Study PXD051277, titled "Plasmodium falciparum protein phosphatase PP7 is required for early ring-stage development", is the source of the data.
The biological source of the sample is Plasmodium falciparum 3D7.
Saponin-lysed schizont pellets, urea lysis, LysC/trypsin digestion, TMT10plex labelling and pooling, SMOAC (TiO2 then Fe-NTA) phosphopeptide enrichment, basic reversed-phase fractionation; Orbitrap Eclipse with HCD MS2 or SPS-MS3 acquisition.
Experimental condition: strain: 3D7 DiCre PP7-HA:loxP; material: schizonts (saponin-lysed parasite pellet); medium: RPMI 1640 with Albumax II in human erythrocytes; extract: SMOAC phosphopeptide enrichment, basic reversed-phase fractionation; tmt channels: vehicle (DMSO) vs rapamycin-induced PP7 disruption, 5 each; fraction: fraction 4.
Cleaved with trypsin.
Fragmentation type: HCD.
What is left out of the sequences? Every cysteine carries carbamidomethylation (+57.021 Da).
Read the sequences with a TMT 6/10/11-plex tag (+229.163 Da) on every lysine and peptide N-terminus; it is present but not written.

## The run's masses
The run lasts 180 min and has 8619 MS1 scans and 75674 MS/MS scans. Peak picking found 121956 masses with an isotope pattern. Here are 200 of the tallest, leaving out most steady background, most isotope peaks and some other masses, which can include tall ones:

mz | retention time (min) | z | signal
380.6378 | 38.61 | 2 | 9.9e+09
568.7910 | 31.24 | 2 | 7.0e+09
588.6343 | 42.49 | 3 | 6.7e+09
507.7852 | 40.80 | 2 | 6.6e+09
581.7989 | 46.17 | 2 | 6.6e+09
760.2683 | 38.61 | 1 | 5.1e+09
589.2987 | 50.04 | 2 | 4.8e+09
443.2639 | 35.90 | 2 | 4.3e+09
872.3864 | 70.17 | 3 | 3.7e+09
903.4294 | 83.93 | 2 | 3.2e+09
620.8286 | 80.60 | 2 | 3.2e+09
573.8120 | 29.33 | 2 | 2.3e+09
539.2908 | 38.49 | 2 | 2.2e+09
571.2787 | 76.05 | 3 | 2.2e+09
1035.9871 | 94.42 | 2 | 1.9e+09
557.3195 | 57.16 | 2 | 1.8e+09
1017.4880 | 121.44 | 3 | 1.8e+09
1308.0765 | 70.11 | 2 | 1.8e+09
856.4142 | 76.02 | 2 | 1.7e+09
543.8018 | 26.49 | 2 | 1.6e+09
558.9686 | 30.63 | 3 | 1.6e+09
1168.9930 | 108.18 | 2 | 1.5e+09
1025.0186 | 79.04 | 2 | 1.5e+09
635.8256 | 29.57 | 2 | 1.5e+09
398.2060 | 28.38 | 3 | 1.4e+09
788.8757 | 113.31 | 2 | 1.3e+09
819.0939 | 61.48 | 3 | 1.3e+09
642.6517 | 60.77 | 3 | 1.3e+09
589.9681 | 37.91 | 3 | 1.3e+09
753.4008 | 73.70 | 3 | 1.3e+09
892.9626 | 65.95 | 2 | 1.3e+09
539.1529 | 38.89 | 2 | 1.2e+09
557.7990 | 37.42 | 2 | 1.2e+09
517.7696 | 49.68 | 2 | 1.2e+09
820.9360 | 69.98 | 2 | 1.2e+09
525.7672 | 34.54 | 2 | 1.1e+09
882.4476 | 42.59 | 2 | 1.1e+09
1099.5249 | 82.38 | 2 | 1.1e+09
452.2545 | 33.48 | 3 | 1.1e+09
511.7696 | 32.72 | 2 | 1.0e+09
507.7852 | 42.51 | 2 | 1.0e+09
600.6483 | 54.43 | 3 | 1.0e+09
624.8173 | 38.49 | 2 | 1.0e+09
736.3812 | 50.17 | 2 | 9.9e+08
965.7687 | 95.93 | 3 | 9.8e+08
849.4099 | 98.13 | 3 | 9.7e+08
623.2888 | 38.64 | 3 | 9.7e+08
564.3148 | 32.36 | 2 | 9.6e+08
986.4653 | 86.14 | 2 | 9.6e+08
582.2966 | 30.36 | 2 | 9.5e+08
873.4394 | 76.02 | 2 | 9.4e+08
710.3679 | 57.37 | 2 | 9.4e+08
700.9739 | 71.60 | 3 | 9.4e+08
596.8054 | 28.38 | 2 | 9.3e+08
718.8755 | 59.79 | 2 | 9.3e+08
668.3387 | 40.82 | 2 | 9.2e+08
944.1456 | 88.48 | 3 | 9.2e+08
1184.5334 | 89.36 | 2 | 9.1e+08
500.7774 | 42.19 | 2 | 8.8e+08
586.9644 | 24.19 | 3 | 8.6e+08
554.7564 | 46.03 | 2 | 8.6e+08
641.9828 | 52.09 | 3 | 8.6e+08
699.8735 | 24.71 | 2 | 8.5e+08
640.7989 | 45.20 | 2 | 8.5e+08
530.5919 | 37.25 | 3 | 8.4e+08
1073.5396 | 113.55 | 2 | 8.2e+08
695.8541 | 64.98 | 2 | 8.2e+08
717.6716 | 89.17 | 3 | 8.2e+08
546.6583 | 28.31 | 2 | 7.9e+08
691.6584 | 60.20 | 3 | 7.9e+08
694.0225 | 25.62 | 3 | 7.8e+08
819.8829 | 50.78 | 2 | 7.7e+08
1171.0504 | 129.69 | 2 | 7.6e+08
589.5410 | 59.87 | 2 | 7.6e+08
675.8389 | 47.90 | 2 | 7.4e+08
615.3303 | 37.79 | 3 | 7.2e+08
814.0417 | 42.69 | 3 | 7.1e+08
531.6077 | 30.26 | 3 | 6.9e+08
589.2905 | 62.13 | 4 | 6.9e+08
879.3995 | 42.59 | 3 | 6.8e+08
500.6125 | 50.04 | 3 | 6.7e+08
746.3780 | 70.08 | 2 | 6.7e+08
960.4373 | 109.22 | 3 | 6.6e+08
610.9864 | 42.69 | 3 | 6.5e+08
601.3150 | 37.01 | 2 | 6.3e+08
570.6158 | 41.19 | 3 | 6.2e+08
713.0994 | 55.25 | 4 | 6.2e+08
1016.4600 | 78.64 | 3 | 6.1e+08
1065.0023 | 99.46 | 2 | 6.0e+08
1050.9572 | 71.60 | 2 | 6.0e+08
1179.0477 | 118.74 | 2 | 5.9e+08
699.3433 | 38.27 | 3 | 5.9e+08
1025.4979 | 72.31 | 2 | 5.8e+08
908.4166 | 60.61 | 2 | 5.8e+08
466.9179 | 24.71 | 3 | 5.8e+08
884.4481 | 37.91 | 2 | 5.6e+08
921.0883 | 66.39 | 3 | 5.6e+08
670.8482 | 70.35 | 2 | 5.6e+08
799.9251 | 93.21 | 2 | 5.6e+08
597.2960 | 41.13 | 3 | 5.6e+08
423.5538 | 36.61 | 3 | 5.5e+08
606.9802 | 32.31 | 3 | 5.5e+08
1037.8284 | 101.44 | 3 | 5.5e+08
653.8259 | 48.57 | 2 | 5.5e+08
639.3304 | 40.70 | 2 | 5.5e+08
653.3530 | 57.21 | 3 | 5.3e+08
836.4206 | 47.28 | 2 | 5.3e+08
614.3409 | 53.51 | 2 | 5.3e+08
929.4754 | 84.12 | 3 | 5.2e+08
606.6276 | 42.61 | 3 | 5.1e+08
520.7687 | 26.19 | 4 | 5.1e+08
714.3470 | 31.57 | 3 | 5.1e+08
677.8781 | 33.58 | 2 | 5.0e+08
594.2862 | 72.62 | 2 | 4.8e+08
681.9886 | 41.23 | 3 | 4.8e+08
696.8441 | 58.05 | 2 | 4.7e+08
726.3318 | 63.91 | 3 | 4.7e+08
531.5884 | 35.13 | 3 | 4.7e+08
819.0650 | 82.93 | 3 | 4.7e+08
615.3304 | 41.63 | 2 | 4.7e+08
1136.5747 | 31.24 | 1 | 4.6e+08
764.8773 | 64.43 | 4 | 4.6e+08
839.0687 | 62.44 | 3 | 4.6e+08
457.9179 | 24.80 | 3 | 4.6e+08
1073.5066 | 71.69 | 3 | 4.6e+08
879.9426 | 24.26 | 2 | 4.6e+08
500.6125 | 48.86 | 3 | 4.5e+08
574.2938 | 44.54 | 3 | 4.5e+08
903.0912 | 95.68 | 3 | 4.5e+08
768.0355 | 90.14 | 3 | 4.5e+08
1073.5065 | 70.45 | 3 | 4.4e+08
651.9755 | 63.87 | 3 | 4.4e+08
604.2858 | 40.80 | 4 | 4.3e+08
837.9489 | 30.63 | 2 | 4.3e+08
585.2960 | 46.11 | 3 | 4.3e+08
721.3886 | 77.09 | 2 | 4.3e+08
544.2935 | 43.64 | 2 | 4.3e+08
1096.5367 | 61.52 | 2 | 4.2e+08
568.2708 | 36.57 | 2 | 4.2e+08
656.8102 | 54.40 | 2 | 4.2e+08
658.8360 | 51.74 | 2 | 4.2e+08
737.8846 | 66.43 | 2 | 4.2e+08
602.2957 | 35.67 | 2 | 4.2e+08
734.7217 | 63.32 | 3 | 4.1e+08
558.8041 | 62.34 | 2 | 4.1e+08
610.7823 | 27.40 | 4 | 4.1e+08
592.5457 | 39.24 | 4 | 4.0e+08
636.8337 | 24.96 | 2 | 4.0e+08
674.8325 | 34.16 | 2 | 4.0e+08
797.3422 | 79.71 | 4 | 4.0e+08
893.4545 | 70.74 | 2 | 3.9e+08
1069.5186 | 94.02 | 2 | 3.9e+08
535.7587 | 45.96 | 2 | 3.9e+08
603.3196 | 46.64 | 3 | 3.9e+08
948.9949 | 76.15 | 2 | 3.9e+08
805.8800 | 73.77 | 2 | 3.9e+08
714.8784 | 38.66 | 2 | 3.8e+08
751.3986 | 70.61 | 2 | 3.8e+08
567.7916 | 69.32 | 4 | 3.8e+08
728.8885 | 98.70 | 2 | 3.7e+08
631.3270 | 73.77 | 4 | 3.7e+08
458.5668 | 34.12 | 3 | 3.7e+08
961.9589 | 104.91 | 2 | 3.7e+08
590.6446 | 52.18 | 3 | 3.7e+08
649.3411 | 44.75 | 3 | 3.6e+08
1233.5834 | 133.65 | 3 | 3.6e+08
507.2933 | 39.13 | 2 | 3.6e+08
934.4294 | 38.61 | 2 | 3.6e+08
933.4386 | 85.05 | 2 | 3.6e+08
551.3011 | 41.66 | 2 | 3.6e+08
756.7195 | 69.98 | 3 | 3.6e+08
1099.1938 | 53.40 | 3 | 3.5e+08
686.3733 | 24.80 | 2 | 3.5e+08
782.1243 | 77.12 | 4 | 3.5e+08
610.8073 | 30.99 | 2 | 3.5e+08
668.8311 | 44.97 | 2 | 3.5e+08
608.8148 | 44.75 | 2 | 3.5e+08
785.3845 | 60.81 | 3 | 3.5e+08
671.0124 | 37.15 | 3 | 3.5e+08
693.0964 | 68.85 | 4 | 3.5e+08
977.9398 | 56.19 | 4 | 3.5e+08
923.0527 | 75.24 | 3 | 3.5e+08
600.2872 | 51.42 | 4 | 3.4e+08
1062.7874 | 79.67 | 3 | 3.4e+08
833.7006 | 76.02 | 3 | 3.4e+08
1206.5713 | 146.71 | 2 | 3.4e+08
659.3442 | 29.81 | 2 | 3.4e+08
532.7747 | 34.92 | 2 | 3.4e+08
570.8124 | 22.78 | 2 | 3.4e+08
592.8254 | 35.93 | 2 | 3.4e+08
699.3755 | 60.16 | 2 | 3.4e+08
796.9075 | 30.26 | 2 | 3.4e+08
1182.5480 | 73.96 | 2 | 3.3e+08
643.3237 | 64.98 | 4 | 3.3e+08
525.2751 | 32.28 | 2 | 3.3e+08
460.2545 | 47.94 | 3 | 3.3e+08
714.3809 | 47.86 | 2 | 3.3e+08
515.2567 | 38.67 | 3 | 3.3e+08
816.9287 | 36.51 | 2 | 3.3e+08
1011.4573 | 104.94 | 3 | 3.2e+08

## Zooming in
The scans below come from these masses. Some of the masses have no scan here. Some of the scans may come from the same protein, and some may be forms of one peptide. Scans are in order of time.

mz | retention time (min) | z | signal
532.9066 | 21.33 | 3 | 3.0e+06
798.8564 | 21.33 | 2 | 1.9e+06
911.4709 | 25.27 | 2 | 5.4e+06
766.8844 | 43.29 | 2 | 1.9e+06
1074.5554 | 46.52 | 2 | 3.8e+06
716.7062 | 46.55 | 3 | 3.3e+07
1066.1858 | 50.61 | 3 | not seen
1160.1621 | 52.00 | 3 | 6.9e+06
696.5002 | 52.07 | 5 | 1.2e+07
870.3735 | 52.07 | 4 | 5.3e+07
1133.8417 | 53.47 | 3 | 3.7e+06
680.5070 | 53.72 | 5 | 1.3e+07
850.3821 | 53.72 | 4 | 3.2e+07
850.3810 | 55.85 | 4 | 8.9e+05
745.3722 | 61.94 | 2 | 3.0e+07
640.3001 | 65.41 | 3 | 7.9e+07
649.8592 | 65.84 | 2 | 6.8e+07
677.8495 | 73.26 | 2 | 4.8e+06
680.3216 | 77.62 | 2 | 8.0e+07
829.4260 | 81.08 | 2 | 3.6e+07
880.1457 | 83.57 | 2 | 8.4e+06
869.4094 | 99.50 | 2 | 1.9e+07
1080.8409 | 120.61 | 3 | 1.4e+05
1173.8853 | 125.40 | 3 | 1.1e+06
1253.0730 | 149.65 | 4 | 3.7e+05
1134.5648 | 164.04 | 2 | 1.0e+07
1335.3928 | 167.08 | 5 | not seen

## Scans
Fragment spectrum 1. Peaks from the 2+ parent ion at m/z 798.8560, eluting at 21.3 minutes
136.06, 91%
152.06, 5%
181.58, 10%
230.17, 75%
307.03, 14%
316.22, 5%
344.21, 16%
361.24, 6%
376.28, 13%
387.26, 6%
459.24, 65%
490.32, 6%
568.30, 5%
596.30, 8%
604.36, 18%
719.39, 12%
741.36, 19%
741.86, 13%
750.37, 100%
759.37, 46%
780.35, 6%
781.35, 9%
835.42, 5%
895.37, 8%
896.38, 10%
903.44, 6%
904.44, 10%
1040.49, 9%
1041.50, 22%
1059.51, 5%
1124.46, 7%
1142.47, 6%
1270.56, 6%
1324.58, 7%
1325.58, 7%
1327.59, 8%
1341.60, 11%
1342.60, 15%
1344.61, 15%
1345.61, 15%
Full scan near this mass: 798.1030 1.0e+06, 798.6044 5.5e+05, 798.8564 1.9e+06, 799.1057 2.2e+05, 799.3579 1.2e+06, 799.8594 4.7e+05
Annotated peaks:
376.28	y1 +K
490.32	y2 +N
604.36	y3 +N
719.39	y4 +D
344.21	b1 +N
459.24	b2 +D
596.30	b3 +H
903.44	y6-98
1040.49	y7-98
780.35	b5-98
895.37	b6-98
316.22	a1
568.30	a3
230.17	tag ion
Possible identities: {"NDHS(+79.97)DDNNK": "very high"}
Protein: acetate--CoA ligase (PF3D7_0627800, C6KTB4)

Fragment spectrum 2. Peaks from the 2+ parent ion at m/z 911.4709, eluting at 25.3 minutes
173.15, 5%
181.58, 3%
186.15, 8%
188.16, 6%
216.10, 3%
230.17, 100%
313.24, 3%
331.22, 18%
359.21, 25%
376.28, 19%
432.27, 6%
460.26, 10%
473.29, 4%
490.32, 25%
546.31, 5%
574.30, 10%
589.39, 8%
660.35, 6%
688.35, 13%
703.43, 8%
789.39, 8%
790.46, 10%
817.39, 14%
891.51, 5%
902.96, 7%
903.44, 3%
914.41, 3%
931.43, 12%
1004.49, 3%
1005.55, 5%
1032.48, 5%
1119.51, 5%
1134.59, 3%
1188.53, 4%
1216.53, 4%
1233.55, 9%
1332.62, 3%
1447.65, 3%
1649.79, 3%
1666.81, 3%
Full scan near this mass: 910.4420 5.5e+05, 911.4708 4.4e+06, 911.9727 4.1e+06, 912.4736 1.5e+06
Annotated peaks:
376.28	y1 +K
490.32	y2 +N
589.39	y3 +V
703.43	y4 +N
790.46	y5 +S
891.51	y6 +T
1005.55	y7 +N
1134.59	y8 +E
359.21	b1 +E
460.26	b2 +T
574.30	b3 +N
688.35	b4 +N
817.39	b5 +E
931.43	b6 +N
1032.48	b7 +T
1119.51	b8 +S
1233.55	b9 +N
1332.62	b10 +V
473.29	y2-17
914.41	b6-17
1216.53	b9-17
331.22	a1
432.27	a2
546.31	a3
660.35	a4
789.39	a5
903.44	a6
1004.49	a7
902.96	parent-17^2+
216.10	TN internal
230.17	tag ion
Possible identities: {"ETNNENTSNVNK": "very high"}
Protein: Uncharacterized protein PF3D7_1120000 (PF11_0207, Q8IIG7)

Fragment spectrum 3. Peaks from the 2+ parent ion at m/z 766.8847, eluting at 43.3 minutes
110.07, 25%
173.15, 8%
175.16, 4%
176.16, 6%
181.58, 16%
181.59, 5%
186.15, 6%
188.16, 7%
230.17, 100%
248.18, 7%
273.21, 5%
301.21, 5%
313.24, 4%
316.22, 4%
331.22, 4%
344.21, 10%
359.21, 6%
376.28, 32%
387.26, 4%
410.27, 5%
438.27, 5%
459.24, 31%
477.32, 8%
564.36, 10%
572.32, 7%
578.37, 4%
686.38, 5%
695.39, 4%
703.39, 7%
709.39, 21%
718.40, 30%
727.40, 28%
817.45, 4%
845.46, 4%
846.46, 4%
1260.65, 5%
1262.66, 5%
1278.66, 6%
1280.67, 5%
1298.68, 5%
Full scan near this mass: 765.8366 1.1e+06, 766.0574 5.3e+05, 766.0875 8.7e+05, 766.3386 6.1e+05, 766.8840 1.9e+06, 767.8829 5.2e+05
Annotated peaks:
376.28	y1 +K
477.32	y2 +T
578.37	y3 +T
344.21	b1 +N
459.24	b2 +D
572.32	b3 +I
316.22	a1
230.17	tag ion
Possible identities: {"NDIS(+79.97)SETTK": "low", "NDISS(+79.97)ETTK": "low"}
The peaks do not settle the modification site.
Protein: Uncharacterized protein PF3D7_1120000 (PF11_0207, Q8IIG7)

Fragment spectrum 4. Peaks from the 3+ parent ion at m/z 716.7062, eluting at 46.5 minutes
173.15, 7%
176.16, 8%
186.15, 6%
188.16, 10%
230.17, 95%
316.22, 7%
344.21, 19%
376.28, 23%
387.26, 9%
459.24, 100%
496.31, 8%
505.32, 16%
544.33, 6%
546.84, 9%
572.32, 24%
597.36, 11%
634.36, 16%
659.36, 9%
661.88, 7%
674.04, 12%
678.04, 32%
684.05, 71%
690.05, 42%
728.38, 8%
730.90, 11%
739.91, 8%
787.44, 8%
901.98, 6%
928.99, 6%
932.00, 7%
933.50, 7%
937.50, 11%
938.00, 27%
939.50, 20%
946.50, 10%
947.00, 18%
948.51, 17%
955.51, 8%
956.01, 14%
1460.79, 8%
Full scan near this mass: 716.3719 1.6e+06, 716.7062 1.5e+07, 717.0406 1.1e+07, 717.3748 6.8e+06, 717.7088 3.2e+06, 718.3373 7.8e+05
Annotated peaks:
376.28	y1 +K
505.32	y2 +E
634.36	y3 +E
496.31	y4^2+ +K
546.84	y5^2+ +T
597.36	y6^2+ +T
661.88	y7^2+ +E
344.21	b1 +N
459.24	b2 +D
572.32	b3 +I
659.36	b4 +S
739.91	y9-98^2+
728.38	b5-98
316.22	a1
544.33	a3
684.05	parent-98^3+
230.17	tag ion
Possible identities: {"NDISS(+79.97)ETTKEEK": "high"}
Protein: Uncharacterized protein PF3D7_1120000 (PF11_0207, Q8IIG7)

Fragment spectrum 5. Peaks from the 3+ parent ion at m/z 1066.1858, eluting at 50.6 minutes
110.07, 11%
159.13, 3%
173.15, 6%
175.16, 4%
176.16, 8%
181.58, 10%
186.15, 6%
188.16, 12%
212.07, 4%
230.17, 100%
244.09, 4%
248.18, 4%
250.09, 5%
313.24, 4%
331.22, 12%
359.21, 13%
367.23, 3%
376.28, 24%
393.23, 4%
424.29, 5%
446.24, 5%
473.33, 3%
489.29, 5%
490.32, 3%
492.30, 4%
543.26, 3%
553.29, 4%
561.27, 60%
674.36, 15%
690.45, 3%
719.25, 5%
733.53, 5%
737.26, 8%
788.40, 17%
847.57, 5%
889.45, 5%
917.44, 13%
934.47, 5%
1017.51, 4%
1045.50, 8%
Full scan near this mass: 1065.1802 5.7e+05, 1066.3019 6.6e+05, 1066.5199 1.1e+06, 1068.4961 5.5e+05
Annotated peaks:
376.28	y1 +K
733.53	y2 +K
847.57	y3 +N
424.29	y3^2+
359.21	b1 +E
446.24	b2 +S
561.27	b3 +D
674.36	b4 +I
788.40	b5 +N
917.44	b6 +E
1045.50	b7 +Q
543.26	b3-18
331.22	a1
889.45	a6
1017.51	a7
244.09	NE internal
230.17	tag ion
Possible identities: {"ESDINEQIDDTSNNDNNSDNKK": "high"}
Protein: Lipase, putative (PF3D7_1427100, Q8ILJ3)

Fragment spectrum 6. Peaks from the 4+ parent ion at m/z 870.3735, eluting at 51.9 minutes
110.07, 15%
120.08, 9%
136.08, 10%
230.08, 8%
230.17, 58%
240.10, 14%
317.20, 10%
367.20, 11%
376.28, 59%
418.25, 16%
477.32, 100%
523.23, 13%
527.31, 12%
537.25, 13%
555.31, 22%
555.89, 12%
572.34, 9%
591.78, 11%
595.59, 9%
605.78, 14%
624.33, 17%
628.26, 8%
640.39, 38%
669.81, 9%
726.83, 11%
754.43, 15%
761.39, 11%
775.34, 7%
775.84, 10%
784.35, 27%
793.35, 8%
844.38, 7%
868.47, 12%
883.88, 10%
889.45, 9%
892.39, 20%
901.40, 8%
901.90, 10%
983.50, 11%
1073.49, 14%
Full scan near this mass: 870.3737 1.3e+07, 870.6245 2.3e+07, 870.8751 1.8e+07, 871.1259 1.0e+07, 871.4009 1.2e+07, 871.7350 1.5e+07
Annotated peaks:
376.28	y1 +K
477.32	y2 +T
640.39	y3 +Y
754.43	y4 +N
868.47	y5 +N
983.50	y6 +D
317.20	b1 +S
418.25	b2 +T
555.31	b3 +H
624.33	b4-98
761.39	b5-98
889.45	b6-98
793.35	b12-98^2+
527.31	a3
230.08	ND internal
110.07	H immonium
120.08	F immonium
136.08	Y immonium
230.17	tag ion
Possible identities: {"STHS(+79.97)HQSDHQNDFS(+79.97)LQQEDNNYTK": "moderate", "STHS(+79.97)HQS(+79.97)DHQNDFSLQQEDNNYTK": "very low", "STHSHQS(+79.97)DHQNDFS(+79.97)LQQEDNNYTK": "very low"}
The peaks do not settle the modification site.
Protein: acetate--CoA ligase (PF3D7_0627800, C6KTB4)

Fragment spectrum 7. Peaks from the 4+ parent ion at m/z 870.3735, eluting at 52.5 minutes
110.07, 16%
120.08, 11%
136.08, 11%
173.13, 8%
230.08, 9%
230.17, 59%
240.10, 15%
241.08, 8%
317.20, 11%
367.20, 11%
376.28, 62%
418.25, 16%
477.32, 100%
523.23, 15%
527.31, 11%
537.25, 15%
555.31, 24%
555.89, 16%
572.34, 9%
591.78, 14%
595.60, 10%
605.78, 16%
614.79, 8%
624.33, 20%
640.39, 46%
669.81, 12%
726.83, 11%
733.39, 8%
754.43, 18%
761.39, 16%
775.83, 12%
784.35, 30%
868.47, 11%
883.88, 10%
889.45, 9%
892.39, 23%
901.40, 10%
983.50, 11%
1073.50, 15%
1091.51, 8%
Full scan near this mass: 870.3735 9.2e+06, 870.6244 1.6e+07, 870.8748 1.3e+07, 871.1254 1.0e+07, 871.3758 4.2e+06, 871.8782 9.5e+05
Annotated peaks:
376.28	y1 +K
477.32	y2 +T
640.39	y3 +Y
754.43	y4 +N
868.47	y5 +N
983.50	y6 +D
317.20	b1 +S
418.25	b2 +T
555.31	b3 +H
624.33	b4-98
761.39	b5-98
889.45	b6-98
1091.51	b8-98
614.79	b9-98^2+
527.31	a3
230.08	ND internal
110.07	H immonium
120.08	F immonium
136.08	Y immonium
230.17	tag ion
Possible identities: {"STHS(+79.97)HQSDHQNDFS(+79.97)LQQEDNNYTK": "high"}
Protein: acetate--CoA ligase (PF3D7_0627800, C6KTB4)

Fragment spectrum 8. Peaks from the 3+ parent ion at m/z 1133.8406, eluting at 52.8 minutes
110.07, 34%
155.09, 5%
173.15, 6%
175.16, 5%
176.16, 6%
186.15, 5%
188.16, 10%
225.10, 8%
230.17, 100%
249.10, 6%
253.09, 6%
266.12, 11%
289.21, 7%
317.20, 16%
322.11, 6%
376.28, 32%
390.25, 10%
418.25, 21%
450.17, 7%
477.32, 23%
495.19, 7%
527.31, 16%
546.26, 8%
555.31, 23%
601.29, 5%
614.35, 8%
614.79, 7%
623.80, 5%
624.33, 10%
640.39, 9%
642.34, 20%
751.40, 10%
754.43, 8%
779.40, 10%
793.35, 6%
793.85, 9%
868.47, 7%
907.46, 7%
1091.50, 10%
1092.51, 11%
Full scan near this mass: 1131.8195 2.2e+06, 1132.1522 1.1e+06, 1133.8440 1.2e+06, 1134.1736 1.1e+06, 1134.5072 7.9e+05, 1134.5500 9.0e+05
Annotated peaks:
376.28	y1 +K
477.32	y2 +T
640.39	y3 +Y
754.43	y4 +N
868.47	y5 +N
317.20	b1 +S
418.25	b2 +T
555.31	b3 +H
642.34	b4 +S
779.40	b5 +H
907.46	b6 +Q
624.33	b4-18
1091.50	b8-98
546.26	b8-98^2+
614.79	b9-98^2+
793.35	b12-98^2+
289.21	a1
390.25	a2
527.31	a3
614.35	a4
751.40	a5
225.10	HS internal
253.09	DH internal
266.12	HQ internal
495.19	DHQN internal
110.07	H immonium
230.17	tag ion
793.85	b12-98^2+ isotope
1092.51	b8-98 isotope
Possible identities: {"STHSHQS(+79.97)DHQNDFSLQQEDNNYTK with an M+1 precursor": "very high"}
Protein: acetate--CoA ligase (PF3D7_0627800, C6KTB4)

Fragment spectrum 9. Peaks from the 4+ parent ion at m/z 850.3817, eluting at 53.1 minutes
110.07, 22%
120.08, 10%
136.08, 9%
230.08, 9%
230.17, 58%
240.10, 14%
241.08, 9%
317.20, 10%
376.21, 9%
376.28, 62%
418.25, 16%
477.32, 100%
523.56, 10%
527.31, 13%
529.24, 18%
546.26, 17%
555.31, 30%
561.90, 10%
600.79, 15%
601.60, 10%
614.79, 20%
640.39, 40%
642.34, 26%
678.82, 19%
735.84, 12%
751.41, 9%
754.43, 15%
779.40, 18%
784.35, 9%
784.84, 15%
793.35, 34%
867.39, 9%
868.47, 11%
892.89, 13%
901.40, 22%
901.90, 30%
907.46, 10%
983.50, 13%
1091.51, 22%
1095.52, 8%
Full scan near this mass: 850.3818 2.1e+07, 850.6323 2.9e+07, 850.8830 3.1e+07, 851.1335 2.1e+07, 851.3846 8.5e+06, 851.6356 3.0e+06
Relative to scan 7, this peptide measures about 79.97 Da lighter. Recurring here: scan 7's b2, b3, y1, y2, y3, y4, y5 and y6.
Annotated peaks:
376.28	y1 +K
477.32	y2 +T
640.39	y3 +Y
754.43	y4 +N
868.47	y5 +N
983.50	y6 +D
317.20	b1 +S
418.25	b2 +T
555.31	b3 +H
642.34	b4 +S
779.40	b5 +H
907.46	b6 +Q
561.90	b12^3+
1095.52	y7-17
1091.51	b8-98
546.26	b8-98^2+
614.79	b9-98^2+
678.82	b10-98^2+
735.84	b11-98^2+
793.35	b12-98^2+
527.31	a3
751.41	a5
230.08	ND internal
110.07	H immonium
120.08	F immonium
136.08	Y immonium
230.17	tag ion
Possible identities: {"STHSHQS(+79.97)DHQNDFSLQQEDNNYTK": "very high"}
Protein: acetate--CoA ligase (PF3D7_0627800, C6KTB4)

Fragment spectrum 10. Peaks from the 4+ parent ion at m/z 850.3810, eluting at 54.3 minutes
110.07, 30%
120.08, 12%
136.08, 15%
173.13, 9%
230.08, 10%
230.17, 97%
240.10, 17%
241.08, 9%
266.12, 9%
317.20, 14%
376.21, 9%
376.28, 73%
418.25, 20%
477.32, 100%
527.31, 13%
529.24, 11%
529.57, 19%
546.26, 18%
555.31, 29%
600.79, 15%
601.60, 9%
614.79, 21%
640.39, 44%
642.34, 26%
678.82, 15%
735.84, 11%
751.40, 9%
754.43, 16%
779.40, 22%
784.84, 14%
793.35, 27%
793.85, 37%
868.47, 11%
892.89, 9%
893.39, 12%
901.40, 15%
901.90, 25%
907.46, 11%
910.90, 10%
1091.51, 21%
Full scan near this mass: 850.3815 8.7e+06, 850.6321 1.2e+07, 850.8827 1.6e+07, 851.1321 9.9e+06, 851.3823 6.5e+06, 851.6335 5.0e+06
The same precursor as scan 9. Recurring here: scan 9's b4, b5, b6, y1, y2, y3, y4 and y5.
Annotated peaks:
376.28	y1 +K
477.32	y2 +T
640.39	y3 +Y
754.43	y4 +N
868.47	y5 +N
317.20	b1 +S
418.25	b2 +T
555.31	b3 +H
642.34	b4 +S
779.40	b5 +H
907.46	b6 +Q
1091.51	b8-98
546.26	b8-98^2+
614.79	b9-98^2+
678.82	b10-98^2+
735.84	b11-98^2+
793.35	b12-98^2+
527.31	a3
751.40	a5
230.08	ND internal
266.12	HQ internal
110.07	H immonium
120.08	F immonium
136.08	Y immonium
230.17	tag ion
793.85	b12-98^2+ isotope
Possible identities: {"STHSHQS(+79.97)DHQNDFSLQQEDNNYTK": "very high"}
Protein: acetate--CoA ligase (PF3D7_0627800, C6KTB4)

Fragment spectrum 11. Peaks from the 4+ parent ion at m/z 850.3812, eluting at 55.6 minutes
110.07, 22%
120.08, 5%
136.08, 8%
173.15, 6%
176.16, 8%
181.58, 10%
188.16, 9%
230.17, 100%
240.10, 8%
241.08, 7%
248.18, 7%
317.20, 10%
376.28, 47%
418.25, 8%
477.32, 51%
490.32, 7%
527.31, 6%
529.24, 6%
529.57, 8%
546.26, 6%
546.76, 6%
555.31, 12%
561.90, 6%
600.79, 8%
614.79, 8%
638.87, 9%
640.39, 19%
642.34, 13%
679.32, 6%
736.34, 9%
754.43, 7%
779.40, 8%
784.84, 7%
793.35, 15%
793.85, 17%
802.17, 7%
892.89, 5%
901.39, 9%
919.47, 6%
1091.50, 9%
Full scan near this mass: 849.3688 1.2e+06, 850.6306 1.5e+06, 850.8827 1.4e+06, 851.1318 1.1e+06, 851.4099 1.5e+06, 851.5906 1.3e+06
Same precursor as scan 10. The peaks in common include that scan's b2, b3, b4, b5, y1, y2, y3 and y4.
Annotated peaks:
376.28	y1 +K
477.32	y2 +T
640.39	y3 +Y
754.43	y4 +N
317.20	b1 +S
418.25	b2 +T
555.31	b3 +H
642.34	b4 +S
779.40	b5 +H
561.90	b12^3+
1091.50	b8-98
546.26	b8-98^2+
614.79	b9-98^2+
793.35	b12-98^2+
527.31	a3
110.07	H immonium
120.08	F immonium
136.08	Y immonium
230.17	tag ion
546.76	b8-98^2+ isotope
793.85	b12-98^2+ isotope
Possible identities: {"STHSHQS(+79.97)DHQNDFSLQQEDNNYTK": "very high"}
Protein: acetate--CoA ligase (PF3D7_0627800, C6KTB4)

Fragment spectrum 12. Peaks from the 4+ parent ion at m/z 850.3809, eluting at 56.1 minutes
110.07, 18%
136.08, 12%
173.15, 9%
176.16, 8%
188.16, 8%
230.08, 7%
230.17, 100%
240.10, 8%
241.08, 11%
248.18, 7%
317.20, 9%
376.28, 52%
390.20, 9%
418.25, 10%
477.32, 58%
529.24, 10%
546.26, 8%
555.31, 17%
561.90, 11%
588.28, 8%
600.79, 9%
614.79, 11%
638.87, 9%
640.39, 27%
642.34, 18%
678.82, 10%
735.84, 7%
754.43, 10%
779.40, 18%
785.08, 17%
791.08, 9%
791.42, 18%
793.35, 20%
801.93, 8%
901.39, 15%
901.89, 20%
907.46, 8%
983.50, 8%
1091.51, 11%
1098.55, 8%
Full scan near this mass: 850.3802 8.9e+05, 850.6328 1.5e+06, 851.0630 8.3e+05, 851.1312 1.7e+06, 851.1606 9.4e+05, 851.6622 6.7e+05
Same precursor as scan 10, but 2 min later. Recurring here: scan 10's b3, b4, b5, b6, y1, y2, y3 and y4.
Annotated peaks:
376.28	y1 +K
477.32	y2 +T
640.39	y3 +Y
754.43	y4 +N
983.50	y6 +DN
317.20	b1 +S
418.25	b2 +T
555.31	b3 +H
642.34	b4 +S
779.40	b5 +H
390.20	b5^2+
907.46	b6 +Q
561.90	b12^3+
1091.51	b8-98
546.26	b8-98^2+
614.79	b9-98^2+
678.82	b10-98^2+
735.84	b11-98^2+
793.35	b12-98^2+
230.08	ND internal
110.07	H immonium
136.08	Y immonium
230.17	tag ion
Possible identities: {"STHSHQS(+79.97)DHQNDFSLQQEDNNYTK": "very high"}
Protein: acetate--CoA ligase (PF3D7_0627800, C6KTB4)

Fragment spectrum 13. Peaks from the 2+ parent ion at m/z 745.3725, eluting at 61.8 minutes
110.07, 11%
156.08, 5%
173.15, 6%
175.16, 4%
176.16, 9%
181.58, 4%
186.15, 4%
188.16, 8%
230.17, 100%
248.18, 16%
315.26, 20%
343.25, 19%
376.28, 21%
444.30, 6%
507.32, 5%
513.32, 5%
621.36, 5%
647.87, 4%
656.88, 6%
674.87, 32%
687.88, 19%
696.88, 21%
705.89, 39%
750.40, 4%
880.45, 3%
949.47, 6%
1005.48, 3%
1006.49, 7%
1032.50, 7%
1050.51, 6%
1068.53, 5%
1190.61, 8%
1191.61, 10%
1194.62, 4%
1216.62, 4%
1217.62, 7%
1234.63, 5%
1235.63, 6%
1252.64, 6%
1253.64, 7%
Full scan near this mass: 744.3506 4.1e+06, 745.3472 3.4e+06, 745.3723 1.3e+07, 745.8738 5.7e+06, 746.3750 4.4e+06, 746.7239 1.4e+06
Annotated peaks:
376.28	y1 +K
507.32	y2 +M
621.36	y3 +N
750.40	y4 +E
343.25	b1 +I
444.30	b2 +T
513.32	b3-98
315.26	a1
230.17	tag ion
Possible identities: {"ITS(+79.97)EENMK": "very high"}
Protein: Uncharacterized protein (PF3D7_1346500, A0A5K1K8P9)

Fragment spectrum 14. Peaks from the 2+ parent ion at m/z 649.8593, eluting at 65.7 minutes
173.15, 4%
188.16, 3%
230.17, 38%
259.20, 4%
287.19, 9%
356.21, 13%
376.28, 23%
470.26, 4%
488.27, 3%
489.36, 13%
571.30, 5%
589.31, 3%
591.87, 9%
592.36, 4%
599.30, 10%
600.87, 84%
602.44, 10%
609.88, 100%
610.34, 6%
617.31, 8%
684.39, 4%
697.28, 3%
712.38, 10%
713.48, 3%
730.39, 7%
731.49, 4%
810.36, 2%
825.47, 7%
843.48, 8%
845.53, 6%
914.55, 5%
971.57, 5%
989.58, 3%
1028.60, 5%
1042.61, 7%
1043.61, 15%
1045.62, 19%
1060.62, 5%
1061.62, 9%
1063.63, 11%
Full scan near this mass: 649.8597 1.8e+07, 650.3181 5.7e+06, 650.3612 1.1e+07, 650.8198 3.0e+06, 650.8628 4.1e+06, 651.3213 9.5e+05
Annotated peaks:
376.28	y1 +K
489.36	y2 +L
602.44	y3 +L
731.49	y4 +E
845.53	y5 +N
287.19	b1 +G
697.28	b4 +S(+79.97)NE
810.36	b5 +L
713.48	y4-18
914.55	y6-98
356.21	b2-98
470.26	b3-98
599.30	b4-98
712.38	b5-98
825.47	b6-98
259.20	a1
600.87	parent-98^2+
230.17	tag ion
Possible identities: {"GS(+79.97)NELLK": "very high"}
Protein: Uncharacterized protein (PF3D7_1346500, A0A5K1K8P9)

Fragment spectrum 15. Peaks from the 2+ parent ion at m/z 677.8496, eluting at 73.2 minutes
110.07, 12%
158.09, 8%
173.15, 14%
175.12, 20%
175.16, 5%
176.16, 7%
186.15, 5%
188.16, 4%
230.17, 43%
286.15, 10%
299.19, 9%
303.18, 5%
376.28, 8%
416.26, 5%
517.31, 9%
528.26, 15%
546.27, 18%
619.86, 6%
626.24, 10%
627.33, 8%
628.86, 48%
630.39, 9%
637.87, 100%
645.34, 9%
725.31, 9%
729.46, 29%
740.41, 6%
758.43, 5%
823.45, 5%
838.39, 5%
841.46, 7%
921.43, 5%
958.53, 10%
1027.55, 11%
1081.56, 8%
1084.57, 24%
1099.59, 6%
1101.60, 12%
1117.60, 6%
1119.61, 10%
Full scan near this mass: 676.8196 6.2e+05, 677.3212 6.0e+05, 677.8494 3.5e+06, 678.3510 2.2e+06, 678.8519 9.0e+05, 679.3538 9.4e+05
Annotated peaks:
175.12	y1 +R
303.18	y3 +GA
416.26	y4 +L
517.31	y5 +T
630.39	y6 +I
729.46	y7 +V
958.53	y9 +ND
626.24	b3 +S(+79.97)ND
725.31	b4 +V
838.39	b5 +I
158.09	y1-17
286.15	y3-17
528.26	b3-98
627.33	b4-98
740.41	b5-98
841.46	b6-98
921.43	b6-18
628.86	parent-98^2+
230.17	tag ion
Possible identities: {"S(+79.97)NDVITLGAR": "very high"}
Protein: Uncharacterized protein PF3D7_1120000 (PF11_0207, Q8IIG7)

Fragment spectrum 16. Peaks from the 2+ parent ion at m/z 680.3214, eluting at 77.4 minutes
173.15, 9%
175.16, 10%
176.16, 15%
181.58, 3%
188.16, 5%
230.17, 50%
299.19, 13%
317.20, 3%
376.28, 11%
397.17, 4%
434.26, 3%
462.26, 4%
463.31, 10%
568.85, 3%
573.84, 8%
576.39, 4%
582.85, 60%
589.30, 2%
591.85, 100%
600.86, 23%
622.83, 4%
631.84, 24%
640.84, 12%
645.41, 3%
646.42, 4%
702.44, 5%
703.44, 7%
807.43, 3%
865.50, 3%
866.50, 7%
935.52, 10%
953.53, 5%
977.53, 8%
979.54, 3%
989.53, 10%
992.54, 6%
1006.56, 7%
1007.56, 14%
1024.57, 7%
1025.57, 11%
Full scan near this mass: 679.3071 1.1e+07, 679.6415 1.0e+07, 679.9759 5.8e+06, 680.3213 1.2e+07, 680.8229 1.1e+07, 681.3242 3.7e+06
Annotated peaks:
376.28	y1 +K
463.31	y2 +S
576.39	y3 +L
397.17	b1 +S(+79.97)
645.41	y4-98
702.44	y5-98
865.50	y6-98
462.26	b2-98
230.17	tag ion
Possible identities: {"S(+79.97)YGS(+79.97)LSK": "high"}
Protein: acetate--CoA ligase (PF3D7_0627800, C6KTB4)

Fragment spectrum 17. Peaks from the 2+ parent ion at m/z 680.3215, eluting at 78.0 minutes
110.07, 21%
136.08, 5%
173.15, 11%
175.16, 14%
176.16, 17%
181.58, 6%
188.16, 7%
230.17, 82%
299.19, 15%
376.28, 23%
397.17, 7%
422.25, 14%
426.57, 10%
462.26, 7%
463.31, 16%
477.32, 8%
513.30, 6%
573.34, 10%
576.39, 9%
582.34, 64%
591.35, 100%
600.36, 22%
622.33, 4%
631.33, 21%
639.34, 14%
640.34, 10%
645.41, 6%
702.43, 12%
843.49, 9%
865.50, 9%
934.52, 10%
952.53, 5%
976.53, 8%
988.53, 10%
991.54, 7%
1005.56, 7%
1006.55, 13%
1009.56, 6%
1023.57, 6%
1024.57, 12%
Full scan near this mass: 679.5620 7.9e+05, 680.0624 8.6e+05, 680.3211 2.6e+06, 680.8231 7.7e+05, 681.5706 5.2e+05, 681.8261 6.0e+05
The same precursor as scan 16. Shared peaks include scan 16's b1, y1, y2 and y3.
Annotated peaks:
376.28	y1 +K
463.31	y2 +S
576.39	y3 +L
397.17	b1 +S(+79.97)
645.41	y4-98
702.43	y5-98
865.50	y6-98
462.26	b2-98
631.33	parent-98^2+
136.08	Y immonium
230.17	tag ion
Possible identities: {"S(+79.97)YGS(+79.97)LSK": "very high"}
Protein: acetate--CoA ligase (PF3D7_0627800, C6KTB4)

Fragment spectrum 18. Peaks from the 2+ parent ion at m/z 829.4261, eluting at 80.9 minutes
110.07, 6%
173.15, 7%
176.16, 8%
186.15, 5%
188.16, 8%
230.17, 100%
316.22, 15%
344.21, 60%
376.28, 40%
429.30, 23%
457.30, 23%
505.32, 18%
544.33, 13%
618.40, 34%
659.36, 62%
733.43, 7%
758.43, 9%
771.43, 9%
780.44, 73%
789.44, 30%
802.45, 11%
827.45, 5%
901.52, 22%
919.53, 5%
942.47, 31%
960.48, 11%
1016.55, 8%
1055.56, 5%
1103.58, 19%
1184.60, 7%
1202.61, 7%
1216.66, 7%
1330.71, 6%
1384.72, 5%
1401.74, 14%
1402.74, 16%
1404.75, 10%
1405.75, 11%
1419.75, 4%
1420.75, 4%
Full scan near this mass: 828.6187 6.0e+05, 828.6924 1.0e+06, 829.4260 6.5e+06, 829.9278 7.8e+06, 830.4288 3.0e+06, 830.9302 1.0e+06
Annotated peaks:
376.28	y1 +K
505.32	y2 +E
618.40	y3 +I
733.43	y4 +D
344.21	b1 +N
457.30	b2 +I
544.33	b3 +S
659.36	b4 +D
758.43	b5 +V
802.45	y5-98
901.52	y6-98
1016.55	y7-98
1103.58	y8-98
1216.66	y9-98
827.45	b6-98
942.47	b7-98
1055.56	b8-98
1184.60	b9-98
316.22	a1
429.30	a2
780.44	parent-98^2+
230.17	tag ion
Possible identities: {"NISDVS(+79.97)DIEK": "very high"}
Protein: Uncharacterized protein PF3D7_1120000 (PF11_0207, Q8IIG7)

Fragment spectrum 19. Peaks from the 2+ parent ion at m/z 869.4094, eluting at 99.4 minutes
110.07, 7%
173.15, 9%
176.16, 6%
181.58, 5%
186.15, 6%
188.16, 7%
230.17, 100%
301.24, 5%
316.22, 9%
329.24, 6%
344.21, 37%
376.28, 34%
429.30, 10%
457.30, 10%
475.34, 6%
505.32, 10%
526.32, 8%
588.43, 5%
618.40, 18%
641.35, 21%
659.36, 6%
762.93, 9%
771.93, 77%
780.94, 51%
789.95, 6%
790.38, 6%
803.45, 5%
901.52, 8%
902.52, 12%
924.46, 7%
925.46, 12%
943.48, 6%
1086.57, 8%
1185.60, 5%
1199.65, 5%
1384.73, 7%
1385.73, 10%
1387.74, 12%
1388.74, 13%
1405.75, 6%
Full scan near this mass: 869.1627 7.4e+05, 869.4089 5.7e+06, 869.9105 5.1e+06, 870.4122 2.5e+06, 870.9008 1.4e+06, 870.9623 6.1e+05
Against scan 18, the neutral mass is about 79.97 Da heavier. The peaks in common include scan 18's b1, b2, y1, y2 and y3.
Annotated peaks:
376.28	y1 +K
505.32	y2 +E
618.40	y3 +I
344.21	b1 +N
457.30	b2 +I
901.52	y6-98
526.32	b3-98
641.35	b4-98
316.22	a1
429.30	a2
230.17	tag ion
Possible identities: {"NIS(+79.97)DVS(+79.97)DIEK": "very high"}
Protein: Uncharacterized protein PF3D7_1120000 (PF11_0207, Q8IIG7)

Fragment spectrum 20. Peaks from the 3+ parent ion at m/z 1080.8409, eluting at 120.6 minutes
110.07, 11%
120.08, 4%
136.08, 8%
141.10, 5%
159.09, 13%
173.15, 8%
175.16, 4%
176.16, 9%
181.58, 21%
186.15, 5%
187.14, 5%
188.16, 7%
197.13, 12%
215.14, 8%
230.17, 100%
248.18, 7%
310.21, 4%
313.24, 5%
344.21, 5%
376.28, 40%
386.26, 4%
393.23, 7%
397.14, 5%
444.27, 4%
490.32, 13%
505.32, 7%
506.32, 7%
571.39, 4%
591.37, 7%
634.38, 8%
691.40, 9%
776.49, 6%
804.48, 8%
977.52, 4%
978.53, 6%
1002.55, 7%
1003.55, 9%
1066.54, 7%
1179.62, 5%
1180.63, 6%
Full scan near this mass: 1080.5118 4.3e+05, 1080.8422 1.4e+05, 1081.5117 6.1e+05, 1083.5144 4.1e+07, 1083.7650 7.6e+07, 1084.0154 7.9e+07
Annotated peaks:
376.28	y1 +K
490.32	y2 +N
591.37	y3 +T
977.52	y7
393.23	b1 +Y
506.32	b2 +I
634.38	b3 +Q
691.40	b4 +G
804.48	b5 +I
1066.54	b7 +M(+15.99)D
1179.62	b8 +I
1002.55	b7-64
776.49	a5
136.08	Y immonium
230.17	tag ion
1180.63	b8 isotope
Possible identities: {"YIQGIM(+15.99)DIES(+79.97)DTEQITTSGNQTNK": "very low", "YIQGIM(+15.99)DIESDTEQIT(+79.97)TSGNQTNK": "very low", "YIQGIM(+15.99)DIESDTEQITT(+79.97)SGNQTNK": "very low", "YIQGIM(+15.99)DIESDT(+79.97)EQITTSGNQTNK": "very low"}
The peaks do not settle the modification site.
Protein: Uncharacterized protein (PF3D7_1346500, A0A5K1K8P9)

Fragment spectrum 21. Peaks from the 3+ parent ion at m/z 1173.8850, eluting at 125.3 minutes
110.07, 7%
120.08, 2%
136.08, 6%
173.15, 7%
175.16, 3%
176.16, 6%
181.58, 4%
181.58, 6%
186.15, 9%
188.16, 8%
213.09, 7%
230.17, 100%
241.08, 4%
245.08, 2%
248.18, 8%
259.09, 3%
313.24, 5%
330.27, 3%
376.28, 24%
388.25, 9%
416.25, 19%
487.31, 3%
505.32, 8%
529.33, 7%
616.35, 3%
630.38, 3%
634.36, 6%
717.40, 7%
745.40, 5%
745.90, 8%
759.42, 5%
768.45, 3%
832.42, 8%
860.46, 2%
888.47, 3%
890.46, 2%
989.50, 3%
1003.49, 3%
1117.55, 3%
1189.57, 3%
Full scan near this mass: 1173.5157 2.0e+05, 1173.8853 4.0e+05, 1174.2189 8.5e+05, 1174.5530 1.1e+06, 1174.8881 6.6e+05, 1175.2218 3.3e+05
Annotated peaks:
376.28	y1 +K
505.32	y2 +E
634.36	y3 +E
416.25	b1 +W
529.33	b2 +L
630.38	b3 +T
759.42	b4 +E
888.47	b5 +E
745.40	b8^2+ +EKD
487.31	y2-18
616.35	y3-18
717.40	y4-98
832.42	y5-98
1189.57	y8-98
388.25	a1
230.17	tag ion
745.90	b8^2+ isotope
Possible identities: {"WLTEEEKDQEEEIDELDDT(+79.97)EEK": "very high"}
Protein: Uncharacterized protein PF3D7_1120000 (PF11_0207, Q8IIG7)

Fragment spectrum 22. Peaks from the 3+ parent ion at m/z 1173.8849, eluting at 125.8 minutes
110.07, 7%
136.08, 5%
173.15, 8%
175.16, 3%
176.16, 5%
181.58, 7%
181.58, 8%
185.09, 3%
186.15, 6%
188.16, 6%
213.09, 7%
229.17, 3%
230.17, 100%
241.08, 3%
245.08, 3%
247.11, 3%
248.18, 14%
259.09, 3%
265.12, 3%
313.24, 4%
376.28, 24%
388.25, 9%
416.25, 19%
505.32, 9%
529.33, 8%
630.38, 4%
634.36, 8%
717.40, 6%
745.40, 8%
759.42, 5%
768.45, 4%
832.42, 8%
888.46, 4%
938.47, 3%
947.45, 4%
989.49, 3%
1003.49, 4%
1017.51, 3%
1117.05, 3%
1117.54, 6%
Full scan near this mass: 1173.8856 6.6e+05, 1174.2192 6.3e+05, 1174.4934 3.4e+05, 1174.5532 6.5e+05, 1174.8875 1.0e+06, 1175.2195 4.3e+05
The same precursor as scan 21. Shared peaks include scan 21's b2, b3, b4, b5, b8^2+, y1, y2 and y3.
Annotated peaks:
376.28	y1 +K
505.32	y2 +E
634.36	y3 +E
416.25	b1 +W
529.33	b2 +L
630.38	b3 +T
759.42	b4 +E
888.46	b5 +E
1017.51	b6 +E
745.40	b8^2+ +KD
938.47	b11^2+ +QEE
1117.05	b14^2+ +EID
717.40	y4-98
832.42	y5-98
947.45	y6-98
388.25	a1
230.17	tag ion
1117.54	b14^2+ isotope
Possible identities: {"WLTEEEKDQEEEIDELDDT(+79.97)EEK": "very high"}
Protein: Uncharacterized protein PF3D7_1120000 (PF11_0207, Q8IIG7)

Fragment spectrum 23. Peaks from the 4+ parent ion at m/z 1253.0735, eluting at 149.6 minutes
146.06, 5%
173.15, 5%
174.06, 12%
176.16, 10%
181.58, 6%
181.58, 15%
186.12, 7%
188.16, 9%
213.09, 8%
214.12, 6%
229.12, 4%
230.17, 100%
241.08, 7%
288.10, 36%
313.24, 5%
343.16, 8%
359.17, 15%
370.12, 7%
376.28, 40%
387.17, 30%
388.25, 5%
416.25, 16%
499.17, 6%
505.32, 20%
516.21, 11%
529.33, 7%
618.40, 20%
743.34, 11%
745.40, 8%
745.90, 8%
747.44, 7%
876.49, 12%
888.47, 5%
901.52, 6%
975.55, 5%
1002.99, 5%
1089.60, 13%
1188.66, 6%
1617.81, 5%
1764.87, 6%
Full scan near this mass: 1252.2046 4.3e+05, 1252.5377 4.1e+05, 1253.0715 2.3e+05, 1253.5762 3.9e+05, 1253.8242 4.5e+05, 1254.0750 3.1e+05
Compared with scan 21, this peptide measures about 1489.63 Da heavier. The peaks in common include scan 21's b1, b2, b5, b8^2+, y1 and y2.
Annotated peaks:
376.28	y1 +K
505.32	y2 +E
618.40	y3 +I
416.25	b1 +W
529.33	b2 +L
888.47	b5 +TEE
745.40	b8^2+ +EKD
1002.99	b12^2+
901.52	y6-98
388.25	a1
230.17	tag ion
745.90	b8^2+ isotope
Possible identities: {"WLTEEEKDQEEEIDELDDT(+79.97)EEKNIS(+79.97)DVS(+79.97)DIEK": "moderate"}
Protein: Uncharacterized protein PF3D7_1120000 (PF11_0207, Q8IIG7), if the peptide is right

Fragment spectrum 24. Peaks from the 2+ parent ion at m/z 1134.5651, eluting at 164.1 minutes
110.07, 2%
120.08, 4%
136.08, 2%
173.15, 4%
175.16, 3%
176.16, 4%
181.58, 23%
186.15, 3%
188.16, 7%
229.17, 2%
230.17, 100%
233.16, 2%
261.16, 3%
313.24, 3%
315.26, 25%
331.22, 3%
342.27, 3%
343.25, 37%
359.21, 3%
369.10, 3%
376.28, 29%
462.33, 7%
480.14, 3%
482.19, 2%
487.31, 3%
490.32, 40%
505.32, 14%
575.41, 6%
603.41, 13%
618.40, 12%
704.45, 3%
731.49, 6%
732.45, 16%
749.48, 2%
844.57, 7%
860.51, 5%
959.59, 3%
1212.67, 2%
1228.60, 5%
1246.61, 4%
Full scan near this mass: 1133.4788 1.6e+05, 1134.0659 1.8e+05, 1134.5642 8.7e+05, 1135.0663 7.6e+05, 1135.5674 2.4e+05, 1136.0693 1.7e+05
Annotated peaks:
376.28	y1 +K
505.32	y2 +E
618.40	y3 +L
731.49	y4 +L
844.57	y5 +L
959.59	y6 +D
343.25	b1 +I
490.32	b2 +F
603.41	b3 +I
732.45	b4 +E
860.51	b5 +Q
487.31	y2-18
315.26	a1
462.33	a2
575.41	a3
704.45	a4
233.16	FI-28 internal
261.16	FI internal
120.08	F immonium
230.17	tag ion
Possible identities: {"IFIEQS(+79.97)S(+79.97)DDLLLEK": "very high"}
Protein: Uncharacterized protein (PF3D7_1346500, A0A5K1K8P9)

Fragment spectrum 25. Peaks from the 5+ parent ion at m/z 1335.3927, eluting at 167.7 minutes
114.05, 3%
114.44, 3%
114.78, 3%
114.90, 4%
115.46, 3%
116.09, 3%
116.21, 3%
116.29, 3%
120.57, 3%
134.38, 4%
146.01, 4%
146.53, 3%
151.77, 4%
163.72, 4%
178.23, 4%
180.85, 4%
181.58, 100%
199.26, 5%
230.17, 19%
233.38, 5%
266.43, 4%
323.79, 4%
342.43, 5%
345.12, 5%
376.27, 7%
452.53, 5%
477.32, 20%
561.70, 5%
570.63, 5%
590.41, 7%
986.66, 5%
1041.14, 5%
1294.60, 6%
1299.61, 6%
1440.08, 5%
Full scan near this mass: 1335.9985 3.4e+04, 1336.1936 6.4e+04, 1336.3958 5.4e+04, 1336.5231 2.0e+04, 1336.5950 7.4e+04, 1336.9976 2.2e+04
Annotated peaks: none
Possible identities: no peptide assigned

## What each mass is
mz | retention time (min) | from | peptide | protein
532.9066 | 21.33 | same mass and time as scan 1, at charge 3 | NDHS(+79.97)DDNNK | acetate--CoA ligase (C6KTB4)
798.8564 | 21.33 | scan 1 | NDHS(+79.97)DDNNK | acetate--CoA ligase (C6KTB4)
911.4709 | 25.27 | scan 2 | ETNNENTSNVNK | PF11_0207
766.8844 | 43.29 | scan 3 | NDIS(+79.97)SETTK (site uncertain) | PF11_0207
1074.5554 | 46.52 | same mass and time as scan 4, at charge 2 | NDISS(+79.97)ETTKEEK | PF11_0207
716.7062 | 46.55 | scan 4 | NDISS(+79.97)ETTKEEK | PF11_0207
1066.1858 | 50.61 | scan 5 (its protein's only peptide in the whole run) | ESDINEQIDDTSNNDNNSDNKK | Lipase, putative (Q8ILJ3) (rests on one peptide)
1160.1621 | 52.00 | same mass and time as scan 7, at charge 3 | STHS(+79.97)HQSDHQNDFS(+79.97)LQQEDNNYTK | acetate--CoA ligase (C6KTB4)
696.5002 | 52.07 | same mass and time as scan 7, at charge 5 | STHS(+79.97)HQSDHQNDFS(+79.97)LQQEDNNYTK | acetate--CoA ligase (C6KTB4)
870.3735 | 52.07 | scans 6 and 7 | STHS(+79.97)HQSDHQNDFS(+79.97)LQQEDNNYTK | acetate--CoA ligase (C6KTB4)
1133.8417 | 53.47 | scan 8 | STHSHQS(+79.97)DHQNDFSLQQEDNNYTK with an M+1 precursor | acetate--CoA ligase (C6KTB4)
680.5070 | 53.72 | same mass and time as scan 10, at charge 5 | STHSHQS(+79.97)DHQNDFSLQQEDNNYTK | acetate--CoA ligase (C6KTB4)
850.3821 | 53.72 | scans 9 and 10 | STHSHQS(+79.97)DHQNDFSLQQEDNNYTK | acetate--CoA ligase (C6KTB4)
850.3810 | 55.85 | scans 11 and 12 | STHSHQS(+79.97)DHQNDFSLQQEDNNYTK | acetate--CoA ligase (C6KTB4)
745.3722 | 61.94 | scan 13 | ITS(+79.97)EENMK | Uncharacterized protein (A0A5K1K8P9)
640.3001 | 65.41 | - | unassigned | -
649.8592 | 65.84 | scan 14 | GS(+79.97)NELLK | Uncharacterized protein (A0A5K1K8P9)
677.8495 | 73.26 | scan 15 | S(+79.97)NDVITLGAR | PF11_0207
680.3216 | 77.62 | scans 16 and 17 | S(+79.97)YGS(+79.97)LSK | acetate--CoA ligase (C6KTB4)
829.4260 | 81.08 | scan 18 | NISDVS(+79.97)DIEK | PF11_0207
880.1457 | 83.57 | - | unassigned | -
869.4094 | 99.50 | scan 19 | NIS(+79.97)DVS(+79.97)DIEK | PF11_0207
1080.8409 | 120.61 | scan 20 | YIQGIM(+15.99)DIES(+79.97)DTEQITTSGNQTNK (site uncertain) | Uncharacterized protein (A0A5K1K8P9)
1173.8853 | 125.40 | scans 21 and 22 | WLTEEEKDQEEEIDELDDT(+79.97)EEK | PF11_0207
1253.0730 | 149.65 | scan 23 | WLTEEEKDQEEEIDELDDT(+79.97)EEKNIS(+79.97)DVS(+79.97)DIEK (uncertain) | PF11_0207, if the peptide is right
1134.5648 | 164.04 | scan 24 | IFIEQS(+79.97)S(+79.97)DDLLLEK | Uncharacterized protein (A0A5K1K8P9)
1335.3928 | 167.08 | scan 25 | unassigned | -

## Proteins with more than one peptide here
- Scans 1, 6, 7, 8, 9, 10, 11, 12, 16 and 17: 3 peptides of acetate--CoA ligase (PF3D7_0627800, C6KTB4). These scans cover residues 6-12, 300-323 and 421-429 of its 997 residues.
- Scans 2, 3, 4, 15, 18, 19, 21 and 22: 6 peptides of Uncharacterized protein PF3D7_1120000 (PF11_0207, Q8IIG7). These scans cover residues 70-81, 95-104, 671-682 and 1023-1054 of its 1070 residues. Scan 23 may belong here too.
- Scans 13, 14, 20 and 24: 4 peptides of Uncharacterized protein (PF3D7_1346500, A0A5K1K8P9). These scans cover residues 18-24, 130-137, 235-248 and 292-315 of its 595 residues.